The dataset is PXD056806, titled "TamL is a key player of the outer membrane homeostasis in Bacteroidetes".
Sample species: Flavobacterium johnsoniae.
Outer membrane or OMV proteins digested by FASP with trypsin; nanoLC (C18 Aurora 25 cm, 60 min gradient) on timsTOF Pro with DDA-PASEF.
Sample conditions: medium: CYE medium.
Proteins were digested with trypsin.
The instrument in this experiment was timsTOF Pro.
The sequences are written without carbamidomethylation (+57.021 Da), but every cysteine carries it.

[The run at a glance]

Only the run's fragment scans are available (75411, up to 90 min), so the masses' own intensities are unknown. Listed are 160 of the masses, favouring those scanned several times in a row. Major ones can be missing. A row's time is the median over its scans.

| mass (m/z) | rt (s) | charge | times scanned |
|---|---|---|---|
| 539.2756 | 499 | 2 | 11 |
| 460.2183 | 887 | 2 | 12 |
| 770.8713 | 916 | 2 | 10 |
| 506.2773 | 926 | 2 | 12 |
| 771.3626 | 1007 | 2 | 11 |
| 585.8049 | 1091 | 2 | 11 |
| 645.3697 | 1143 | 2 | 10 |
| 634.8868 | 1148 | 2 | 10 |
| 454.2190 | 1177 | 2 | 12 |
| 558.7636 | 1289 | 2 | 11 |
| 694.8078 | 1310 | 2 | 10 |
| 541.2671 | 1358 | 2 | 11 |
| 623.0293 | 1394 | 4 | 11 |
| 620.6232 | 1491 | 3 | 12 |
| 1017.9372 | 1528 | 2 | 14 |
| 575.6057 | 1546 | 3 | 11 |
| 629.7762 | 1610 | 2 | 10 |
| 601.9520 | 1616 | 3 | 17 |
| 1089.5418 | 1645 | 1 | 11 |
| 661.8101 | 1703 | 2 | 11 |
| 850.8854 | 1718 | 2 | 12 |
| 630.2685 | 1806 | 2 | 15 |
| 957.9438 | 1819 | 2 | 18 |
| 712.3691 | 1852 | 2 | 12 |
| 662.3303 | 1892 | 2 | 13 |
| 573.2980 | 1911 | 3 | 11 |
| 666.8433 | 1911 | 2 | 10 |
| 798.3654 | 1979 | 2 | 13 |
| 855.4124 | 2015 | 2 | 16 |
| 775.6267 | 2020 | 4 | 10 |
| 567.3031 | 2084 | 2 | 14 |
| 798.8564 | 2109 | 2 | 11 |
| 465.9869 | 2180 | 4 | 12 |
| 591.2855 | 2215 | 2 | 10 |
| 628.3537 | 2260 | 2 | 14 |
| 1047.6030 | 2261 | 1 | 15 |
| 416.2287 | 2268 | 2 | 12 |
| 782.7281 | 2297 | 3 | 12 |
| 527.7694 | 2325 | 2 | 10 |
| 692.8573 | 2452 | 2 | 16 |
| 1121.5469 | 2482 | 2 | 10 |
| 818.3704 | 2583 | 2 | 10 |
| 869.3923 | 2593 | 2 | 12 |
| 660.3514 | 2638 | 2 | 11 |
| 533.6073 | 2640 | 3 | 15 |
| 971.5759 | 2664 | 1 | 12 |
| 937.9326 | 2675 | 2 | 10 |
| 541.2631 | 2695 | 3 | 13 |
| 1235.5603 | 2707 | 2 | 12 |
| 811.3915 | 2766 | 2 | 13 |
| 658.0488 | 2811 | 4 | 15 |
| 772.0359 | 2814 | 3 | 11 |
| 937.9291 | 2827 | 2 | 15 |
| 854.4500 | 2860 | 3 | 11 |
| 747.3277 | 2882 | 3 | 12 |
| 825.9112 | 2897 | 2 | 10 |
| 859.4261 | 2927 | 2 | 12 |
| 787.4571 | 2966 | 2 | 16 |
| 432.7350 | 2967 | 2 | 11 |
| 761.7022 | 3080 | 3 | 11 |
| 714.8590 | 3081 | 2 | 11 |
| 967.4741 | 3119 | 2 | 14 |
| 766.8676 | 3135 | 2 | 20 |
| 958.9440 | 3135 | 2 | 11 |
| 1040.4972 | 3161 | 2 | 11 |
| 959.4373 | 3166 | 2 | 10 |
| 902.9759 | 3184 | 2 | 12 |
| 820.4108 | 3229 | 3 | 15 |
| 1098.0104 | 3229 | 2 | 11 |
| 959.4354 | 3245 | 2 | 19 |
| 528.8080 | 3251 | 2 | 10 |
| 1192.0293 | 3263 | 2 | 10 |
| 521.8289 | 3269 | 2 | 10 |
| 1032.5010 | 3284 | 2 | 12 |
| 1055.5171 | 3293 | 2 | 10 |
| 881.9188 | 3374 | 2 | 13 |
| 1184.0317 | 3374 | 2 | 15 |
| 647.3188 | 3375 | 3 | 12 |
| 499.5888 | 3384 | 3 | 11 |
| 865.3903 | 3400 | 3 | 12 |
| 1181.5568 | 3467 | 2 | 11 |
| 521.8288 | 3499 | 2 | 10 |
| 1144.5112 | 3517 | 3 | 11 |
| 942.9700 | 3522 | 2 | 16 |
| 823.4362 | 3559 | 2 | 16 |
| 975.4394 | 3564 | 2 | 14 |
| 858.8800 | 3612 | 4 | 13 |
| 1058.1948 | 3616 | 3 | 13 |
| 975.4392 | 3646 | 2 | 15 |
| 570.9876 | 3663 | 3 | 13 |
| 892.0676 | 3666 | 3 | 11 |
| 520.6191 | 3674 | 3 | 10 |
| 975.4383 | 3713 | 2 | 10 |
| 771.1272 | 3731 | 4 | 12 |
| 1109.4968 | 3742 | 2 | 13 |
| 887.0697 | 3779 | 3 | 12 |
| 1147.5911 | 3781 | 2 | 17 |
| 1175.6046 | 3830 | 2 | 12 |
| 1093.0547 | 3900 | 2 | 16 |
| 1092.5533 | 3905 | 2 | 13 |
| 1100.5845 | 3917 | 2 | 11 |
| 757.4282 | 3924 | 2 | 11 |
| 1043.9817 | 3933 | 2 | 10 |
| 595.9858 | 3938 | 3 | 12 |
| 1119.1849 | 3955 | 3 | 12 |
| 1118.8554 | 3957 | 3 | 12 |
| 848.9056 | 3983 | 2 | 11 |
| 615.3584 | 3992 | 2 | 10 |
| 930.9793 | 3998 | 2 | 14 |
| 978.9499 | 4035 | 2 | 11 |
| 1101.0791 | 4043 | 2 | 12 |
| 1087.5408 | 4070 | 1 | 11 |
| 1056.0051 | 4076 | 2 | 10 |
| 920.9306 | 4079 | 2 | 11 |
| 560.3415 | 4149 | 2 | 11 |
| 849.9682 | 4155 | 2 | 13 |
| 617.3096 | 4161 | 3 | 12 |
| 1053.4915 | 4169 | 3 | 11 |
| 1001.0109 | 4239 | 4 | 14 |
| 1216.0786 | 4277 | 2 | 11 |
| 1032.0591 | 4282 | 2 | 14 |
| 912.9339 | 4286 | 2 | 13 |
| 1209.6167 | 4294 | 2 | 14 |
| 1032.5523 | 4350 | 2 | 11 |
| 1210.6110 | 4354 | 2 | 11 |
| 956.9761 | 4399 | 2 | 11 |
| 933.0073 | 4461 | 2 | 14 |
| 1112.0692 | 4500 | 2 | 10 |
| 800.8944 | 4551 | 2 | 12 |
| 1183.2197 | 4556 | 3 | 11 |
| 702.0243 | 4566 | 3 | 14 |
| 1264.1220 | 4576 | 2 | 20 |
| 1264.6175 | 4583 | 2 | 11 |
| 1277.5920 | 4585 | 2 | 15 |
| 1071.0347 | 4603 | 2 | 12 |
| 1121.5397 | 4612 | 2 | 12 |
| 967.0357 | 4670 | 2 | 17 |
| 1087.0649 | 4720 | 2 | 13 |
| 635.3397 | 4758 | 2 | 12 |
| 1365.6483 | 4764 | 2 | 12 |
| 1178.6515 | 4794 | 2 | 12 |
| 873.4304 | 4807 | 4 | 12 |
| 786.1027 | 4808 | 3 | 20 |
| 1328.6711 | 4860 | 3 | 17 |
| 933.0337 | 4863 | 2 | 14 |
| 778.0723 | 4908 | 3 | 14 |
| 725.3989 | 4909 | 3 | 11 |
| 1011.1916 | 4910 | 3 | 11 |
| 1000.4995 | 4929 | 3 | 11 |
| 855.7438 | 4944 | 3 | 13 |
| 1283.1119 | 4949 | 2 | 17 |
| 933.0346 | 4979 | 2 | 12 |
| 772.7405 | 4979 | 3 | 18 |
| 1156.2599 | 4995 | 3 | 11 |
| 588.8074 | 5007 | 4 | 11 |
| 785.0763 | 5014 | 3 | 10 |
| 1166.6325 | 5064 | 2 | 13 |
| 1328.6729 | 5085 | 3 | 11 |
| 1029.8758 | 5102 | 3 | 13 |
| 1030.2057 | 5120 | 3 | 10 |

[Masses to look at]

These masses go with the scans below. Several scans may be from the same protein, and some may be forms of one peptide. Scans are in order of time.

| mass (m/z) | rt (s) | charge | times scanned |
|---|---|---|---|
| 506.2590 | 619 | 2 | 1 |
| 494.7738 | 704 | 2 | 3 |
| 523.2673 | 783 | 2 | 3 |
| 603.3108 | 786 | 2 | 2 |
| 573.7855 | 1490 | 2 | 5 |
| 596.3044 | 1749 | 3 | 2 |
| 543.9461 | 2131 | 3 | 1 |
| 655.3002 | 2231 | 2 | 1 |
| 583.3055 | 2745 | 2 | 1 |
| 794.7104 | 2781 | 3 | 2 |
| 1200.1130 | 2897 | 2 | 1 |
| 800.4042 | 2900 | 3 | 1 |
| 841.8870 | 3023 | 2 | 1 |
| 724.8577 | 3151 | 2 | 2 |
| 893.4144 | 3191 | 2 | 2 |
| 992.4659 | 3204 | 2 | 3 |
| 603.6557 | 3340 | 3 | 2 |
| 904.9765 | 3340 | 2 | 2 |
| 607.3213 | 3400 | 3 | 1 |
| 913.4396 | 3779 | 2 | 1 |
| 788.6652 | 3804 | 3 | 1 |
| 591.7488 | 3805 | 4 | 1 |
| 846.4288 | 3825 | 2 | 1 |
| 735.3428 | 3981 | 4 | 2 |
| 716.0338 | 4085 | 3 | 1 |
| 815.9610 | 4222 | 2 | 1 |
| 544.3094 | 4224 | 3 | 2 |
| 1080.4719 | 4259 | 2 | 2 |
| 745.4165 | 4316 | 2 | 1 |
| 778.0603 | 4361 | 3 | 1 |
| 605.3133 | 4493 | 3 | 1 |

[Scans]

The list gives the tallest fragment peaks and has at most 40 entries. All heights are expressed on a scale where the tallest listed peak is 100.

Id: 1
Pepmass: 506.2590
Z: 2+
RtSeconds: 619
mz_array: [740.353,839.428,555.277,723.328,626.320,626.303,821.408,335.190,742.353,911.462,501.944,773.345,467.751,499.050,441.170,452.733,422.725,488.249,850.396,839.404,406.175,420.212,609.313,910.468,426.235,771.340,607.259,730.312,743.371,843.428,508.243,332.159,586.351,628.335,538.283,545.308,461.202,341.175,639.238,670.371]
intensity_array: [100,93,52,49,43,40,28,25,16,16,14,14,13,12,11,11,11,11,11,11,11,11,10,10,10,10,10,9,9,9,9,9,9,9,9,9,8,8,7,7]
Suggested sequence: TAVNAGYTSK
Conf.: very high
From: TonB-dependent receptor, plug (Fjoh_4269, A5FBZ7)
Ions assigned:
| m/z | ion |
|---|---|
| 335.190 | y3 |
| 420.212 | y8²⁺ |
| 555.277 | y5 |
| 626.320 | y6 |
| 723.328 | y7-NH3 |
| 740.353 | y7 |
| 821.408 | y8-H2O |
| 839.428 | y8 |
| 910.468 | y9 |

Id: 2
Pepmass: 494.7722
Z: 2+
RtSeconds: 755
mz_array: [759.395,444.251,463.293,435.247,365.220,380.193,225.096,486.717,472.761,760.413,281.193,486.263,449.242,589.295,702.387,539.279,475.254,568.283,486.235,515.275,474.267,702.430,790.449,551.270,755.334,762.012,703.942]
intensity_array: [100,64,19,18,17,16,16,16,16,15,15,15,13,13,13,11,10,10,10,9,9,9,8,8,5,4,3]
Suggested sequence: TKGIDGEIR
Conf.: very high
From: TonB-dependent receptor, plug (Fjoh_4269, A5FBZ7)
Ions assigned:
| m/z | ion |
|---|---|
| 435.247 | y8-H2O²⁺ |
| 444.251 | y8²⁺ |
| 474.267 | y4 |
| 486.263 | parent-NH3²⁺ |
| 515.275 | b5 |
| 589.295 | y5 |
| 702.387 | y6 |
| 759.395 | y7 |

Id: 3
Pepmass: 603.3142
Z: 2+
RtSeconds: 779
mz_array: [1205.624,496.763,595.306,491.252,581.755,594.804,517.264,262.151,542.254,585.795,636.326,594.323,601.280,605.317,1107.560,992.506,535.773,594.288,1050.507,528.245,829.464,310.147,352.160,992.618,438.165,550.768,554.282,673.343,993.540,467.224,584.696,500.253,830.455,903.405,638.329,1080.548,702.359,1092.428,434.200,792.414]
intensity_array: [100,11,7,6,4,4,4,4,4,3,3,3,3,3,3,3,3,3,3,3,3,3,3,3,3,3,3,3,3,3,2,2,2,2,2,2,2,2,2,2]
Suggested sequence: VNYGVRPDGTK
Conf.: high
From: Candidate alpha-glycosidase Glycoside hydrolase family 13 (Fjoh_2593, A5FGP4)
Ions assigned:
| m/z | ion |
|---|---|
| 434.200 | b4 |
| 496.763 | y9²⁺ |
| 517.264 | y5 |
| 594.323 | parent-H2O²⁺ |
| 594.804 | parent-NH3²⁺ |
| 829.464 | y8 |
| 992.506 | y9 |
| 1205.624 | parent |

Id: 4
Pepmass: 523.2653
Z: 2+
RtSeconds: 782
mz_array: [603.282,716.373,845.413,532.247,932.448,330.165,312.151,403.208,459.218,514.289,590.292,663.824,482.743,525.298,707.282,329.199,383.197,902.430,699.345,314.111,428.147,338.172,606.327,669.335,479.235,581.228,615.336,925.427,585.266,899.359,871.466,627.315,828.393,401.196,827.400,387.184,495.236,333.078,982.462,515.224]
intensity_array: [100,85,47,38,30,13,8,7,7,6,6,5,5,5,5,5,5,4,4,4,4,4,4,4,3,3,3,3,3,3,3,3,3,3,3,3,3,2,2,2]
Suggested sequence: ESIAAAQNNK
Conf.: low
From: Cytochrome oxidase complex assembly protein 1 (SAMN05444388_10570, A0A1M5NP49), if the peptide is right
Ions assigned:
| m/z | ion |
|---|---|
| 312.151 | b3-H2O |
| 330.165 | b3 |
| 383.197 | b4-H2O |
| 401.196 | b4 |
| 699.345 | y7-NH3 |
| 716.373 | y7 |

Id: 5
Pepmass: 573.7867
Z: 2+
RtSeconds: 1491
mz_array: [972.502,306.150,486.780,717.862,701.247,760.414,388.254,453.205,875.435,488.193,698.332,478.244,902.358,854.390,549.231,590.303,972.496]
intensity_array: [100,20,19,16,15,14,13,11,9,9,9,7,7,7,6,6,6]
Suggested sequence: SSPDGLSDIQK
Conf.: very high
From: Candidate alpha-glycosidase Glycoside hydrolase family 13 (Fjoh_2593, A5FGP4)
Ions assigned:
| m/z | ion |
|---|---|
| 388.254 | y3 |
| 478.244 | y9-NH3²⁺ |
| 590.303 | y5 |
| 760.414 | y7 |
| 854.390 | b9-H2O |
| 875.435 | y8 |
| 972.502 | y9 |

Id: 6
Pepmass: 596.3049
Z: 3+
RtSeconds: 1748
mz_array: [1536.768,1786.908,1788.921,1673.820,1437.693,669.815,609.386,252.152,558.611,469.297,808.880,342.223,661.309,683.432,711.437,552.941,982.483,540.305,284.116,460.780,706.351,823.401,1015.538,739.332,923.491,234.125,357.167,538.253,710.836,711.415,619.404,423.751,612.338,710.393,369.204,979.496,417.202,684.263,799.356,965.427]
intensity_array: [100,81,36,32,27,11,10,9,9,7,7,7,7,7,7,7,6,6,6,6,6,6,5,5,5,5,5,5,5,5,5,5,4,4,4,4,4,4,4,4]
Suggested sequence: IHVVENLDKNSAEYR
Conf.: high
From: Proline iminopeptidase (SAMN05444388_111113, A0A1M5TFU5)
Ions assigned:
| m/z | ion |
|---|---|
| 538.253 | y4 |
| 558.611 | y14³⁺ |
| 661.309 | y11-NH3²⁺ |
| 669.815 | y11²⁺ |
| 710.836 | y12-NH3²⁺ |
| 739.332 | y6 |
| 965.427 | y8-NH3 |
| 1437.693 | y12 |
| 1536.768 | y13 |
| 1673.820 | y14 |
| 1786.908 | parent |

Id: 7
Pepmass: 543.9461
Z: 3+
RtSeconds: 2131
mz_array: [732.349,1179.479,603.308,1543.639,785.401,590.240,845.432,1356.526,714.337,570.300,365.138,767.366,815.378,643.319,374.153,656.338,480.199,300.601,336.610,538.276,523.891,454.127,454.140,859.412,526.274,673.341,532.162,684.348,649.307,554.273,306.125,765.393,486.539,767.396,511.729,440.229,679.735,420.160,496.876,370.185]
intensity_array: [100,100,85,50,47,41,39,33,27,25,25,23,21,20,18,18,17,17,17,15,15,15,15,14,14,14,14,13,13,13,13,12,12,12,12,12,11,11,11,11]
Suggested sequence: TNKPWGTIEENGVGK
Conf.: high
From: Candidate alpha-glycosidase Glycoside hydrolase family 13 (Fjoh_2593, A5FGP4)
Ions assigned:
| m/z | ion |
|---|---|
| 526.274 | int(NKPW) |
| 538.276 | parent-NH3³⁺ |
| 603.308 | y6 |
| 684.348 | b6 |
| 714.337 | y7-H2O |
| 732.349 | y7 |
| 785.401 | b7 |
| 845.432 | y8 |

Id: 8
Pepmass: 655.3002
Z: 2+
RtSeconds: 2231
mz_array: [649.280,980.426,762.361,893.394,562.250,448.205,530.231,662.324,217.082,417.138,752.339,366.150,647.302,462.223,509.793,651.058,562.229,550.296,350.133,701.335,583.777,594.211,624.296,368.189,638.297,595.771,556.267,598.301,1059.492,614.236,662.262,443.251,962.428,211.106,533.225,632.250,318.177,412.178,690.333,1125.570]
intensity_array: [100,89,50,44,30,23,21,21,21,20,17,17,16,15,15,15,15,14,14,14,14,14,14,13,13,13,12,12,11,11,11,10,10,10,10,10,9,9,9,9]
Suggested sequence: TDLSMISDENGK
Conf.: very high
From: TonB-dependent receptor, plug (Fjoh_4269, A5FBZ7)
Ions assigned:
| m/z | ion |
|---|---|
| 217.082 | b2 |
| 318.177 | y3 |
| 530.231 | b5-H2O |
| 562.250 | y5 |
| 595.771 | y11-H2O²⁺ |
| 632.250 | y6-NH3 |
| 649.280 | y6 |
| 762.361 | y7 |
| 893.394 | y8 |
| 962.428 | y9-H2O |
| 980.426 | y9 |

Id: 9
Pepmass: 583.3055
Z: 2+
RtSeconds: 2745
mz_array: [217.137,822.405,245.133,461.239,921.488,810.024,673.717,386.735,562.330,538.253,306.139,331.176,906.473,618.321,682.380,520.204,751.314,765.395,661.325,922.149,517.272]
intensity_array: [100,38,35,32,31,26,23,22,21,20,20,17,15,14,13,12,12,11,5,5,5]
Suggested sequence: LMVGFTAGQNK
Conf.: very high
From: TonB-dependent receptor, plug (Fjoh_4269, A5FBZ7)
Ions assigned:
| m/z | ion |
|---|---|
| 217.137 | a2 |
| 245.133 | b2 |
| 461.239 | y9²⁺ |
| 517.272 | y5 |
| 618.321 | y6 |
| 765.395 | y7 |
| 822.405 | y8 |
| 921.488 | y9 |

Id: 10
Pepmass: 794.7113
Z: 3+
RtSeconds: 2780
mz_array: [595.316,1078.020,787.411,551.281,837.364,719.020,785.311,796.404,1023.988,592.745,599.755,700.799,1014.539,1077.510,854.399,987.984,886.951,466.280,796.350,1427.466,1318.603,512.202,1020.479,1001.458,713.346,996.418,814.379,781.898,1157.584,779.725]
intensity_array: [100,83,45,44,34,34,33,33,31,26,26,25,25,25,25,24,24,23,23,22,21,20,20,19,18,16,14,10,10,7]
Suggested sequence: NNPEGVKDFGADDDITVEYKR
Conf.: high
From: Candidate alpha-glycosidase Glycoside hydrolase family 13 (Fjoh_2593, A5FGP4)
Ions assigned:
| m/z | ion |
|---|---|
| 466.280 | y3 |
| 512.202 | b5 |
| 595.316 | y4 |
| 837.364 | b8-NH3 |
| 854.399 | b8 |
| 1001.458 | b9 |
| 1020.479 | y18-NH3²⁺ |
| 1077.510 | y19²⁺ |

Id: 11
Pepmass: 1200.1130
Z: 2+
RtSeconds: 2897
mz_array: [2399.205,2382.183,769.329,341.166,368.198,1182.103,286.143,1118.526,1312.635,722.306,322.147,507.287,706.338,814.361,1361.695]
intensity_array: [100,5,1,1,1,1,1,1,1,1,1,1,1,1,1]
Suggested sequence: TPSVVQQTQASPSNPNTVLSDTK
Conf.: low
From: Hypothetical lipoprotein (Fjoh_1339, A5FK94), if the peptide is right
Ions assigned:
| m/z | ion |
|---|---|
| 286.143 | b3 |
| 2399.205 | parent |

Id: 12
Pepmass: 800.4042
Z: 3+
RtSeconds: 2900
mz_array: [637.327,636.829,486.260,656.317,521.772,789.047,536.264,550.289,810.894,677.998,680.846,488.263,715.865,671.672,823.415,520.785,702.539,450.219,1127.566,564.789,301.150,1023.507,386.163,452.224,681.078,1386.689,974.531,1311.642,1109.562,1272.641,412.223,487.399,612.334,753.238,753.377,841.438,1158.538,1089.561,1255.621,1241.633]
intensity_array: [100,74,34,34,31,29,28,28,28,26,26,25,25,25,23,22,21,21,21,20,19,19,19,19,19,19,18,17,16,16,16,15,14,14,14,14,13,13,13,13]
Suggested sequence: TPSVVQQTQASPSNPNTVLSDTK
Conf.: high
From: Hypothetical lipoprotein (Fjoh_1339, A5FK94)
Ions assigned:
| m/z | ion |
|---|---|
| 301.150 | int(TQA) |
| 450.219 | y4 |
| 536.264 | y10-NH3²⁺ |
| 612.334 | b6 |
| 636.829 | y12²⁺ |
| 637.327 | y12²⁺ M+1 |
| 715.865 | y14²⁺ |
| 823.415 | b8-H2O |
| 841.438 | b8 |
| 974.531 | y9 |
| 1023.507 | b10-NH3 |
| 1109.562 | b11-H2O |
| 1127.566 | b11 |
| 1255.621 | y12-NH3 |
| 1272.641 | y12 |
| 1311.642 | b13 |

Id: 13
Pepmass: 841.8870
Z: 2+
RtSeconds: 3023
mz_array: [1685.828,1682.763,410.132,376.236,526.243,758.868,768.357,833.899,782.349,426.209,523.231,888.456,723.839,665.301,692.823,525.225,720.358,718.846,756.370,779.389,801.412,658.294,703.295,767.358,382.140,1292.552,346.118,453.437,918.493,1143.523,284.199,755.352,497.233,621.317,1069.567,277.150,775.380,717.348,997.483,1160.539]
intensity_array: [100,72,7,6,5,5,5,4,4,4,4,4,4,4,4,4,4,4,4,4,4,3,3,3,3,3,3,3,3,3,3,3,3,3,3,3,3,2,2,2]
Suggested sequence: MDYLYDKVETYDK
Conf.: high
From: Candidate alpha-glycosidase Glycoside hydrolase family 13 (Fjoh_2593, A5FGP4)
Ions assigned:
| m/z | ion |
|---|---|
| 382.140 | a3 |
| 410.132 | b3 |
| 523.231 | b4 |
| 526.243 | y4 |
| 718.846 | y11²⁺ |
| 767.358 | y12-H2O²⁺ |
| 997.483 | y8 |
| 1143.523 | y9-NH3 |
| 1160.539 | y9 |

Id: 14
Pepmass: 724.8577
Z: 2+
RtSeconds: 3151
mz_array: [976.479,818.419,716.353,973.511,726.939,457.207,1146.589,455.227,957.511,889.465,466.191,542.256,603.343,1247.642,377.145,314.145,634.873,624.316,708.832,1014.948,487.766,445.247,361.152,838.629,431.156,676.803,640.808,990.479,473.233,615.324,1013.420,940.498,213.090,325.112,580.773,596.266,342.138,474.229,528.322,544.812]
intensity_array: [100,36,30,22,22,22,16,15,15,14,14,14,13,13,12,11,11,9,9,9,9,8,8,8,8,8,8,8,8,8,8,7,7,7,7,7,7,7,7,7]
Suggested sequence: SNTGISASEWIQR
Conf.: high
From: Transcriptional regulator, AraC family (Fjoh_3096, A5FFA5)
Ions assigned:
| m/z | ion |
|---|---|
| 342.138 | b4-H2O |
| 455.227 | b5-H2O |
| 473.233 | b5 |
| 542.256 | b6-H2O |
| 615.324 | y11-H2O²⁺ |
| 624.316 | y11²⁺ |
| 716.353 | parent-NH3²⁺ |
| 818.419 | y6 |
| 889.465 | y7 |
| 976.479 | y8 |
| 1146.589 | y10 |
| 1247.642 | y11 |

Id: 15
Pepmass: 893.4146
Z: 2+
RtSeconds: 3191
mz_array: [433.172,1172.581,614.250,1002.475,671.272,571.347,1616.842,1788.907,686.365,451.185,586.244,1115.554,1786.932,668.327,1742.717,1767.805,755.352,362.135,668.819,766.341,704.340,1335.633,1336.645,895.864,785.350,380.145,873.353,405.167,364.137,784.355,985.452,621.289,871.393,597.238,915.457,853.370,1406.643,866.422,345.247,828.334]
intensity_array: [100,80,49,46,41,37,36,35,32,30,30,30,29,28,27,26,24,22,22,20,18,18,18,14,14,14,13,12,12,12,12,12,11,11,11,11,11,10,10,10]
Suggested sequence: DYTAYGISNDDPEVVK
Conf.: very high
From: Candidate alpha-glycosidase Glycoside hydrolase family 13 (Fjoh_2593, A5FGP4)
Ions assigned:
| m/z | ion |
|---|---|
| 345.247 | y3 |
| 362.135 | b3-H2O |
| 380.145 | b3 |
| 433.172 | b4-H2O |
| 451.185 | b4 |
| 571.347 | y5 |
| 614.250 | b5 |
| 668.327 | y12²⁺ |
| 671.272 | b6 |
| 686.365 | y6 |
| 766.341 | b7-H2O |
| 784.355 | b7 |
| 853.370 | b8-H2O |
| 871.393 | b8 |
| 915.457 | y8 |
| 985.452 | y9-NH3 |
| 1002.475 | y9 |
| 1115.554 | y10 |
| 1172.581 | y11 |
| 1335.633 | y12 |
| 1336.645 | y12 M+1 |

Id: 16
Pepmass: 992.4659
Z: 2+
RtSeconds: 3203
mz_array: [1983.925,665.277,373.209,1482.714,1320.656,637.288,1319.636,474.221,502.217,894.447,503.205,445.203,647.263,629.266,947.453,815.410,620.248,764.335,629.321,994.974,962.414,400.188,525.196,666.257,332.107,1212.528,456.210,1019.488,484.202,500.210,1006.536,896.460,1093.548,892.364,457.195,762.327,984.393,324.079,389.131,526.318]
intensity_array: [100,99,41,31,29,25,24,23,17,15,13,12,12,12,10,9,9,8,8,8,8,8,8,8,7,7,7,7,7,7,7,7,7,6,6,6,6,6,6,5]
Suggested sequence: GSDELYPESITYQQPEK
Conf.: very high
From: TonB-dependent receptor, plug (Fjoh_4269, A5FBZ7)
Ions assigned:
| m/z | ion |
|---|---|
| 332.107 | int(SDE) |
| 373.209 | y3 |
| 389.131 | b4 |
| 474.221 | a5 |
| 484.202 | b5-H2O |
| 502.217 | b5 |
| 629.321 | y5 |
| 637.288 | a6 |
| 647.263 | b6-H2O |
| 665.277 | b6 |
| 762.327 | b7 |
| 1006.536 | y8 |
| 1093.548 | y9 |
| 1319.636 | y11 |
| 1482.714 | y12 |
| 1983.925 | parent |

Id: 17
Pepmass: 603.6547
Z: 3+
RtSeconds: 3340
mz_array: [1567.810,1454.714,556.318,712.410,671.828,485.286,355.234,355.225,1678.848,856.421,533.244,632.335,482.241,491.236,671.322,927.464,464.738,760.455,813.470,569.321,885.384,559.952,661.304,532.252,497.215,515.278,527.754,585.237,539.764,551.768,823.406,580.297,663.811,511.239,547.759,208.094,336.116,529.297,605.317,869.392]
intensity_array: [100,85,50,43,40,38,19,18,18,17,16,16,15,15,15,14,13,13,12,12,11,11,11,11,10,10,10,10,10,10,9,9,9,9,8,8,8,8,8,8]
Suggested sequence: IQLLGEEVASHNEITR
Conf.: high
From: O-antigen ligase-related domain-containing protein (Fjoh_0291, A5FN97)
Ions assigned:
| m/z | ion |
|---|---|
| 355.234 | b3 |
| 632.335 | y5 |
| 671.322 | y12²⁺ |
| 856.421 | y7 |
| 927.464 | y8 |
| 1454.714 | y13 |
| 1567.810 | y14 |
| 1678.848 | y15-NH3 |

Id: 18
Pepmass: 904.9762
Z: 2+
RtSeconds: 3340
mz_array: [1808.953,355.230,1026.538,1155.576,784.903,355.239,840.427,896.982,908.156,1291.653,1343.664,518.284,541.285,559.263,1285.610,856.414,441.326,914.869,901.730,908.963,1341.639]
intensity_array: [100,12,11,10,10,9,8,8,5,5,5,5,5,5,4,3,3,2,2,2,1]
Suggested sequence: IQLLGEEVASHNEITR
Conf.: high
From: O-antigen ligase-related domain-containing protein (Fjoh_0291, A5FN97)
Ions assigned:
| m/z | ion |
|---|---|
| 355.230 | b3 |
| 518.284 | y4 |
| 856.414 | y7 |
| 1026.538 | y9 |
| 1155.576 | y10 |
| 1291.653 | b12 |
| 1341.639 | y12 |

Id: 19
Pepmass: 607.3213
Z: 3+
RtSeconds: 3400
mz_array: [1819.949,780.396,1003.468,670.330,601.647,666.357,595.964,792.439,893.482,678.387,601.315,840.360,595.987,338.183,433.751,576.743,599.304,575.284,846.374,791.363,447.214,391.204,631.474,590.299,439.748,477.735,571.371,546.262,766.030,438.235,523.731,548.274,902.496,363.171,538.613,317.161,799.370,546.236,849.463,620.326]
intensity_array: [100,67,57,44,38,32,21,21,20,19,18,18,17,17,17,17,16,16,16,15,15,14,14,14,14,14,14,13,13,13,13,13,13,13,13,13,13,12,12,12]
Suggested sequence: HSLLLNNTFNTFDRK
Conf.: high
From: TonB-dependent receptor, plug (Fjoh_4269, A5FBZ7)
Ions assigned:
| m/z | ion |
|---|---|
| 338.183 | b3 |
| 438.235 | b8-H2O²⁺ |
| 548.274 | y4-NH3 |
| 601.315 | parent-H2O³⁺ |
| 601.647 | parent-NH3³⁺ |
| 666.357 | y5 |
| 678.387 | b6 |
| 780.396 | y6 |
| 792.439 | b7 |
| 893.482 | b8 |
| 1819.949 | parent |

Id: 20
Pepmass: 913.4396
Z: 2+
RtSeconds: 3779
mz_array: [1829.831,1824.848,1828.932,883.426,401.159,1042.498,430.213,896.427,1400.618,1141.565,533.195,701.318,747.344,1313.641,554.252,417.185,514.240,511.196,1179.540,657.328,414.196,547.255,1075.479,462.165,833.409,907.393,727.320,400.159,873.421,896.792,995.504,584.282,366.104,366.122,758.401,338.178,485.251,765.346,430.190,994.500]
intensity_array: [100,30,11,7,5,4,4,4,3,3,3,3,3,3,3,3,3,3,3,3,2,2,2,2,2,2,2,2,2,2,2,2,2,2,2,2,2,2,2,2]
Suggested sequence: NNNGIATFNATYALGER
Conf.: high
From: TonB-dependent receptor, plug (Fjoh_4269, A5FBZ7)
Ions assigned:
| m/z | ion |
|---|---|
| 400.159 | b4 |
| 584.282 | b6 |
| 657.328 | y12²⁺ |
| 994.500 | y9 |
| 995.504 | y9 M+1 |
| 1141.565 | y10 |
| 1313.641 | y12 |

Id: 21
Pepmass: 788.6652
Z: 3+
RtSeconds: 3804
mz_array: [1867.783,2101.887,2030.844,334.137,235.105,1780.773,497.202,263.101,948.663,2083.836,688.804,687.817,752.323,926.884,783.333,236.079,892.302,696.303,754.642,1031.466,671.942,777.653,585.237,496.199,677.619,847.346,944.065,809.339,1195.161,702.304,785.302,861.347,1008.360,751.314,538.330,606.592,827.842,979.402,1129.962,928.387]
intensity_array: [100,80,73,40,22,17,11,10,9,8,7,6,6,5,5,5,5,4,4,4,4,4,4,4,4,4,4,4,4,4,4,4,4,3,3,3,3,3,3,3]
Suggested sequence: DFAYSYNEPMHNDYFWHK
Conf.: high
From: GldK (gldK, Q5EGM5)
Ions assigned:
| m/z | ion |
|---|---|
| 235.105 | a2 |
| 263.101 | b2 |
| 334.137 | b3 |
| 497.202 | b4 |
| 677.619 | y15³⁺ |
| 687.817 | y10²⁺ |
| 752.323 | y11²⁺ |
| 809.339 | y12²⁺ |
| 861.347 | b7 |
| 1780.773 | y13 |
| 1867.783 | y14 |
| 2030.844 | y15 |
| 2083.836 | y16-H2O |
| 2101.887 | y16 |

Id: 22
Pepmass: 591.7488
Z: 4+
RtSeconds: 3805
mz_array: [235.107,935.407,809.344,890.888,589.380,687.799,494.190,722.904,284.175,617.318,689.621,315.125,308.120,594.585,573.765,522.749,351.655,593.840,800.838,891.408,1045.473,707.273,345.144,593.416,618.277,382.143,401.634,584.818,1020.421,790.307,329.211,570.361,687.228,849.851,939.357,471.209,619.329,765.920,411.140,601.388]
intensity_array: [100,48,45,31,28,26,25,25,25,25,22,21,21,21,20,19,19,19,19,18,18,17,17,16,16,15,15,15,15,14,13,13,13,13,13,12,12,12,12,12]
Suggested sequence: DFAYSYNEPMHNDYFWHK
Conf.: high
From: GldK (gldK, Q5EGM5)
Ions assigned:
| m/z | ion |
|---|---|
| 235.107 | a2 |
| 284.175 | y2 |
| 494.190 | int(SYNE) |
| 573.765 | y8²⁺ |
| 617.318 | y4 |
| 687.799 | y10²⁺ |
| 800.838 | y12-NH3²⁺ |
| 809.344 | y12²⁺ |
| 890.888 | y13²⁺ |
| 939.357 | b15-NH3²⁺ |

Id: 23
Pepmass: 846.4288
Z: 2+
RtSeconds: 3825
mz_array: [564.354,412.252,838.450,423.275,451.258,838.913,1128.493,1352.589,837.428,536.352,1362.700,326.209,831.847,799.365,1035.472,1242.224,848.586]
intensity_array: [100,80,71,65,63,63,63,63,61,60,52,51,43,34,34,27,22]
Suggested sequence: HSLLLNNTFNTFDR
Conf.: low
From: TonB-dependent receptor, plug (Fjoh_4269, A5FBZ7), if the peptide is right
Ions assigned:
| m/z | ion |
|---|---|
| 451.258 | b4 |
| 536.352 | a5 |
| 564.354 | b5 |
| 799.365 | y6 |
| 837.428 | parent-H2O²⁺ |
| 1128.493 | y9 |

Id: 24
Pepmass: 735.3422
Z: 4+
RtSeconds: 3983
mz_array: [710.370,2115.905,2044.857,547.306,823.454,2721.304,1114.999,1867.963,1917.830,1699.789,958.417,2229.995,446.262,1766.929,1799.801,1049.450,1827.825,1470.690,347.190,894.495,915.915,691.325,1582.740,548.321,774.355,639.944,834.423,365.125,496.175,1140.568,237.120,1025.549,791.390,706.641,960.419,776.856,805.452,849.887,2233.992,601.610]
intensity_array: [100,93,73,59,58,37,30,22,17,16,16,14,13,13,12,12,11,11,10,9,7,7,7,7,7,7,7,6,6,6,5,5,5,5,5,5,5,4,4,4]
Suggested sequence: GCFMANFKPNRGDYAADEALYTVEAK
Conf.: high
From: GldK (gldK, Q5EGM5)
Ions assigned:
| m/z | ion |
|---|---|
| 347.190 | y3 |
| 365.125 | b3 |
| 446.262 | y4 |
| 496.175 | b4 |
| 547.306 | y5 |
| 710.370 | y6 |
| 791.390 | y21³⁺ |
| 805.452 | y7-H2O |
| 823.454 | y7 |
| 894.495 | y8 |
| 958.417 | b17²⁺ |
| 1049.450 | b19-H2O²⁺ |
| 1114.999 | b20²⁺ |
| 2044.857 | b18 |
| 2115.905 | b19 |
| 2721.304 | y24 |

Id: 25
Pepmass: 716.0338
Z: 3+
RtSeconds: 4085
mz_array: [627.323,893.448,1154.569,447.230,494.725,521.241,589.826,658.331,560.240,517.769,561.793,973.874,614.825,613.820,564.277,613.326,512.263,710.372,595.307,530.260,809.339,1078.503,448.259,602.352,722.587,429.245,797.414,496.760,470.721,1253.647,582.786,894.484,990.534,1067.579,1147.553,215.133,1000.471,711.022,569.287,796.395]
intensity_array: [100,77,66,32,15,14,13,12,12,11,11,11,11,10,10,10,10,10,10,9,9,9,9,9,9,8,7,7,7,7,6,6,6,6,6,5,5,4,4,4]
Suggested sequence: HPEKPYGMTLVPGGSFIMGK
Conf.: high
From: GldK (gldK, Q5EGM5)
Ions assigned:
| m/z | ion |
|---|---|
| 447.230 | y9²⁺ |
| 448.259 | y4 |
| 470.721 | b8²⁺ |
| 496.760 | y10²⁺ |
| 521.241 | b9²⁺ |
| 595.307 | y12-NH3²⁺ |
| 627.323 | b11²⁺ |
| 796.395 | y8 |
| 893.448 | y9 |
| 1154.569 | b10 |
| 1253.647 | b11 |

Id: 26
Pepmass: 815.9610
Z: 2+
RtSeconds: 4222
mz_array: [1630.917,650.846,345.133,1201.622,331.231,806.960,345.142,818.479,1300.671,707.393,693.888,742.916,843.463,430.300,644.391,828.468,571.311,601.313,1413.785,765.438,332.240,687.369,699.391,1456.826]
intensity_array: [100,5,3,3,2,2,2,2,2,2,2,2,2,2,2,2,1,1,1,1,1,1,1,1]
Suggested sequence: TNELLTRFPEVLAK
Conf.: very high
From: DNA 3'-5' helicase (Fjoh_2924, A5FFS5)
Ions assigned:
| m/z | ion |
|---|---|
| 331.231 | y3 |
| 345.142 | b3 |
| 430.300 | y4 |
| 571.311 | b5 |
| 601.313 | b10²⁺ |
| 650.846 | b11²⁺ |
| 707.393 | b12²⁺ |
| 742.916 | b13²⁺ |
| 765.438 | y13²⁺ |
| 806.960 | parent-H2O²⁺ |
| 828.468 | b7 |
| 1201.622 | b10 |
| 1300.671 | b11 |
| 1413.785 | b12 |
| 1630.917 | parent |

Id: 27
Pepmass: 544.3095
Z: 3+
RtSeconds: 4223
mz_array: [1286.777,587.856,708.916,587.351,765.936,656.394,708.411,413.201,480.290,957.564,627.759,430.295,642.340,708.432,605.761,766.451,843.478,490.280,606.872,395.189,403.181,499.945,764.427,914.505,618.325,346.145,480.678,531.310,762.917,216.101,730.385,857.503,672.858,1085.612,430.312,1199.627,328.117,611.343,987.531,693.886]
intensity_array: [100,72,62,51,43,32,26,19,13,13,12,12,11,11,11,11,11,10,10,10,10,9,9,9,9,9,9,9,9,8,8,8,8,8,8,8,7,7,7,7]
Suggested sequence: TNELLTRFPEVLAK
Conf.: high
From: DNA 3'-5' helicase (Fjoh_2924, A5FFS5)
Ions assigned:
| m/z | ion |
|---|---|
| 216.101 | b2 |
| 328.117 | b3-NH3 |
| 430.295 | y4 |
| 480.290 | y8²⁺ |
| 587.351 | y10²⁺ |
| 587.856 | y10²⁺ M+1 |
| 642.340 | b11-NH3²⁺ |
| 656.394 | y6 |
| 708.411 | y12²⁺ |
| 1286.777 | y11 |

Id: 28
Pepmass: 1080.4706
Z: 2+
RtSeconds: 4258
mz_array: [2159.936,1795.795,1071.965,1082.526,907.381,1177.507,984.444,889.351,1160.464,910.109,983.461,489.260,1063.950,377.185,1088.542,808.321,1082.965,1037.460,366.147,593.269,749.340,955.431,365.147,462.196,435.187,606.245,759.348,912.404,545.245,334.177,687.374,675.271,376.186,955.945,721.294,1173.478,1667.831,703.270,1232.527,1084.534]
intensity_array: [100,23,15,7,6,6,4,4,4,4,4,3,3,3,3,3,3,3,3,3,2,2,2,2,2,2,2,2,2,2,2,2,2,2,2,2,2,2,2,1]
Suggested sequence: SYNPSGNWGDVAYMELNDK
Conf.: very high
From: TonB-dependent receptor, plug (Fjoh_4269, A5FBZ7)
Ions assigned:
| m/z | ion |
|---|---|
| 334.177 | int(VAY) |
| 365.147 | b3 |
| 366.147 | int(AYM) |
| 376.186 | y3 |
| 462.196 | b4 |
| 489.260 | y4 |
| 606.245 | b6 |
| 703.270 | b7-NH3 |
| 749.340 | y6 |
| 889.351 | b8-NH3 |
| 912.404 | y7 |
| 955.431 | y17²⁺ |
| 983.461 | y8 |
| 1071.965 | parent-NH3²⁺ |
| 1082.526 | y9 |
| 1160.464 | b11-NH3 |
| 1177.507 | b11 |
| 1795.795 | y16 |
| 2159.936 | parent |

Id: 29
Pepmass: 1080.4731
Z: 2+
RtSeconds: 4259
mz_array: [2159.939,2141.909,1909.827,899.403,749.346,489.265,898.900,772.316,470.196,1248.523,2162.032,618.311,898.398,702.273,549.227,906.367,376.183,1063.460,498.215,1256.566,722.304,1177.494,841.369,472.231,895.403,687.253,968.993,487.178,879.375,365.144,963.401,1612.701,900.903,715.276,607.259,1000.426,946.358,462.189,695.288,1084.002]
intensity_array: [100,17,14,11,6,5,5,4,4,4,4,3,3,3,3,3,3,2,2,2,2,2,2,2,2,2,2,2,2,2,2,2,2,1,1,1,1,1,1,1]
The same precursor as scan 28 and at about the same time. Shared peaks include scan 28's b3, b11, y3, y4 and y6.
Suggested sequence: SYNPSGNWGDVAYMELNDK
Conf.: very high
From: TonB-dependent receptor, plug (Fjoh_4269, A5FBZ7)
Ions assigned:
| m/z | ion |
|---|---|
| 365.144 | b3 |
| 376.183 | y3 |
| 472.231 | y4-NH3 |
| 489.265 | y4 |
| 549.227 | b5 |
| 618.311 | y5 |
| 702.273 | b7-H2O |
| 749.346 | y6 |
| 841.369 | y15-NH3²⁺ |
| 898.398 | y16²⁺ |
| 898.900 | y16²⁺ M+1 |
| 906.367 | b8 |
| 946.358 | b9-NH3 |
| 963.401 | b9 |
| 1177.494 | b11 |
| 1248.523 | b12 |
| 1909.827 | y17 |
| 2159.939 | parent |

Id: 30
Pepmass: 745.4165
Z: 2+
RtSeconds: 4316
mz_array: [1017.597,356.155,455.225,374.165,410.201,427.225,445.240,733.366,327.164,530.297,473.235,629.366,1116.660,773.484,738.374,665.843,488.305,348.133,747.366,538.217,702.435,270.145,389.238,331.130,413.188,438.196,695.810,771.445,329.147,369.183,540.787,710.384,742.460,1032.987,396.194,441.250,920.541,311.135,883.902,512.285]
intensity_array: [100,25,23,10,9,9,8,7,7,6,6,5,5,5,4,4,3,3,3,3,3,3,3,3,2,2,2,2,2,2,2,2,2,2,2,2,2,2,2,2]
Suggested sequence: SGQTVPFATIVIEK
Conf.: very high
From: TonB-dependent receptor, plug (Fjoh_4269, A5FBZ7)
Ions assigned:
| m/z | ion |
|---|---|
| 356.155 | b4-H2O |
| 374.165 | b4 |
| 389.238 | y3 |
| 445.240 | a5 |
| 455.225 | b5-H2O |
| 473.235 | b5 |
| 488.305 | y4 |
| 530.297 | int(PFATI) |
| 629.366 | int(PFATIV) |
| 702.435 | y6 |
| 920.541 | y8 |
| 1017.597 | y9 |
| 1116.660 | y10 |

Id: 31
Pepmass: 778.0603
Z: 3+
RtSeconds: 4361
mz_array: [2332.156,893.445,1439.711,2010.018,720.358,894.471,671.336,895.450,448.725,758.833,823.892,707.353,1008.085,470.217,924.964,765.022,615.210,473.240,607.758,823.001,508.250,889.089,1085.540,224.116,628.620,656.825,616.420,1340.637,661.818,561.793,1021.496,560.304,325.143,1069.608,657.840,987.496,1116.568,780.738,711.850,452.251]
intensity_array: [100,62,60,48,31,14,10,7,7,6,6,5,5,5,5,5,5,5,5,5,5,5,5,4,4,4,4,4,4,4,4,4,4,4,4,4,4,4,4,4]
Relative to scan 25, this peptide measures about 186.08 Da heavier. Recurring here: that scan's y9. Shifted by that mass, divided by the ion's charge: scan 25's b10 to 1340.637 (b11 here), b11 to 1439.711 (b12 here), b11²⁺ to 720.358 (b12²⁺ here).
Suggested sequence: WHPEKPYGMTLVPGGSFIMGK
Conf.: low
From: GldK (gldK, Q5EGM5), if the peptide is right
Ions assigned:
| m/z | ion |
|---|---|
| 452.251 | int(PEKP) |
| 661.818 | b11-H2O²⁺ |
| 711.850 | b12-NH3²⁺ |
| 720.358 | b12²⁺ |
| 893.445 | y9 |
| 1340.637 | b11 |
| 1439.711 | b12 |
| 2332.156 | parent |

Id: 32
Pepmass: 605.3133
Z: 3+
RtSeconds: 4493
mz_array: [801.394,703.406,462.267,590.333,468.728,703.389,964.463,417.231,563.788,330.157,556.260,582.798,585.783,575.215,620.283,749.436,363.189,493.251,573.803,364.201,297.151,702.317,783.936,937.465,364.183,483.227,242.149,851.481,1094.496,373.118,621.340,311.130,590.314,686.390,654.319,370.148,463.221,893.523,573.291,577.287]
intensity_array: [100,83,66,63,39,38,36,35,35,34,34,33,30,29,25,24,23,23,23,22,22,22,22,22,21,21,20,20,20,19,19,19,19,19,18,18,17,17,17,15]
Suggested sequence: GGSWKDVAYFLQVSTR
Conf.: high
From: GldK (gldK, Q5EGM5)
Ions assigned:
| m/z | ion |
|---|---|
| 242.149 | int(LQ) |
| 370.148 | b4-H2O |
| 417.231 | y7-NH3²⁺ |
| 462.267 | y4 |
| 556.260 | b10²⁺ |
| 573.291 | y5-NH3 |
| 590.333 | y5 |
| 686.390 | y6-NH3 |
| 703.406 | y6 |
| 801.394 | b8 |
| 964.463 | b9 |
| 1094.496 | b10-NH3 |

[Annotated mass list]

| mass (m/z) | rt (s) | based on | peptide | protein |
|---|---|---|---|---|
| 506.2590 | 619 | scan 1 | TAVNAGYTSK | TonB-dependent receptor, plug (A5FBZ7) |
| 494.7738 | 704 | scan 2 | TKGIDGEIR | TonB-dependent receptor, plug (A5FBZ7) |
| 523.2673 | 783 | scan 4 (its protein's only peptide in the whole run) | ESIAAAQNNK (uncertain) | Cytochrome oxidase complex assembly protein 1 (A0A1M5NP49), if the peptide is right (rests on one peptide) |
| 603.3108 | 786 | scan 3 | VNYGVRPDGTK | Candidate alpha-glycosidase Glycoside hydrolase family 13 (A5FGP4) |
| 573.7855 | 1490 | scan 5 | SSPDGLSDIQK | Candidate alpha-glycosidase Glycoside hydrolase family 13 (A5FGP4) |
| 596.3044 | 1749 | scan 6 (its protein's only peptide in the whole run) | IHVVENLDKNSAEYR | Proline iminopeptidase (A0A1M5TFU5) (rests on one peptide) |
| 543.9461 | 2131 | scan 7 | TNKPWGTIEENGVGK | Candidate alpha-glycosidase Glycoside hydrolase family 13 (A5FGP4) |
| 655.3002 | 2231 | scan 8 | TDLSMISDENGK | TonB-dependent receptor, plug (A5FBZ7) |
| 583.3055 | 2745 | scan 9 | LMVGFTAGQNK | TonB-dependent receptor, plug (A5FBZ7) |
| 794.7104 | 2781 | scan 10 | NNPEGVKDFGADDDITVEYKR | Candidate alpha-glycosidase Glycoside hydrolase family 13 (A5FGP4) |
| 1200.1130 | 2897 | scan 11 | TPSVVQQTQASPSNPNTVLSDTK (uncertain) | Hypothetical lipoprotein (A5FK94), if the peptide is right |
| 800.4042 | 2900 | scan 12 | TPSVVQQTQASPSNPNTVLSDTK | Hypothetical lipoprotein (A5FK94) |
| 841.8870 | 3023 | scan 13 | MDYLYDKVETYDK | Candidate alpha-glycosidase Glycoside hydrolase family 13 (A5FGP4) |
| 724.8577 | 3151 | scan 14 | SNTGISASEWIQR | Transcriptional regulator, AraC family (A5FFA5) |
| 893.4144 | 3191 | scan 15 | DYTAYGISNDDPEVVK | Candidate alpha-glycosidase Glycoside hydrolase family 13 (A5FGP4) |
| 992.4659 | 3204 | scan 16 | GSDELYPESITYQQPEK | TonB-dependent receptor, plug (A5FBZ7) |
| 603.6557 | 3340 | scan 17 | IQLLGEEVASHNEITR | O-antigen ligase-related domain-containing protein (A5FN97) |
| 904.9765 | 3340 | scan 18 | IQLLGEEVASHNEITR | O-antigen ligase-related domain-containing protein (A5FN97) |
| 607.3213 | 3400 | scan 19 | HSLLLNNTFNTFDRK | TonB-dependent receptor, plug (A5FBZ7) |
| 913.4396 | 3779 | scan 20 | NNNGIATFNATYALGER | TonB-dependent receptor, plug (A5FBZ7) |
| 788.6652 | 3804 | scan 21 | DFAYSYNEPMHNDYFWHK | gldK |
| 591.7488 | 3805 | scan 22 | DFAYSYNEPMHNDYFWHK | gldK |
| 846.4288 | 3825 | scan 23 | HSLLLNNTFNTFDR (uncertain) | TonB-dependent receptor, plug (A5FBZ7), if the peptide is right |
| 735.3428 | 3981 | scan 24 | GCFMANFKPNRGDYAADEALYTVEAK | gldK |
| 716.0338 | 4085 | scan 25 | HPEKPYGMTLVPGGSFIMGK | gldK |
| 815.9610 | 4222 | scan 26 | TNELLTRFPEVLAK | DNA 3'-5' helicase (A5FFS5) |
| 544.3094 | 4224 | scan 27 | TNELLTRFPEVLAK | DNA 3'-5' helicase (A5FFS5) |
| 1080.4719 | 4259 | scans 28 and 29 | SYNPSGNWGDVAYMELNDK | TonB-dependent receptor, plug (A5FBZ7) |
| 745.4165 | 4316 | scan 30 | SGQTVPFATIVIEK | TonB-dependent receptor, plug (A5FBZ7) |
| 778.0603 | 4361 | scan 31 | WHPEKPYGMTLVPGGSFIMGK (uncertain) | gldK, if the peptide is right |
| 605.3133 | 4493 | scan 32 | GGSWKDVAYFLQVSTR | gldK |

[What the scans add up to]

- Scans 1, 2, 8, 9, 16, 19, 20, 28, 29 and 30: 9 peptides of TonB-dependent receptor, plug (Fjoh_4269, A5FBZ7). These scans cover residues 37-62, 254-263, 328-338, 425-473, 509-527 and 637-645 of its 797 residues. Scan 23 may belong here too.
- Scans 3, 5, 7, 10, 13 and 15: 6 peptides of Candidate alpha-glycosidase Glycoside hydrolase family 13 (Fjoh_2593, A5FGP4). These scans cover residues 42-56, 89-104, 165-185, 246-256, 352-364 and 373-383 of its 610 residues.
- Scans 21, 22, 24, 25 and 32: 4 peptides of GldK (gldK, Q5EGM5). These scans cover residues 35-54, 249-266, 342-367 and 418-433 of its 464 residues. Scan 31 may belong here too.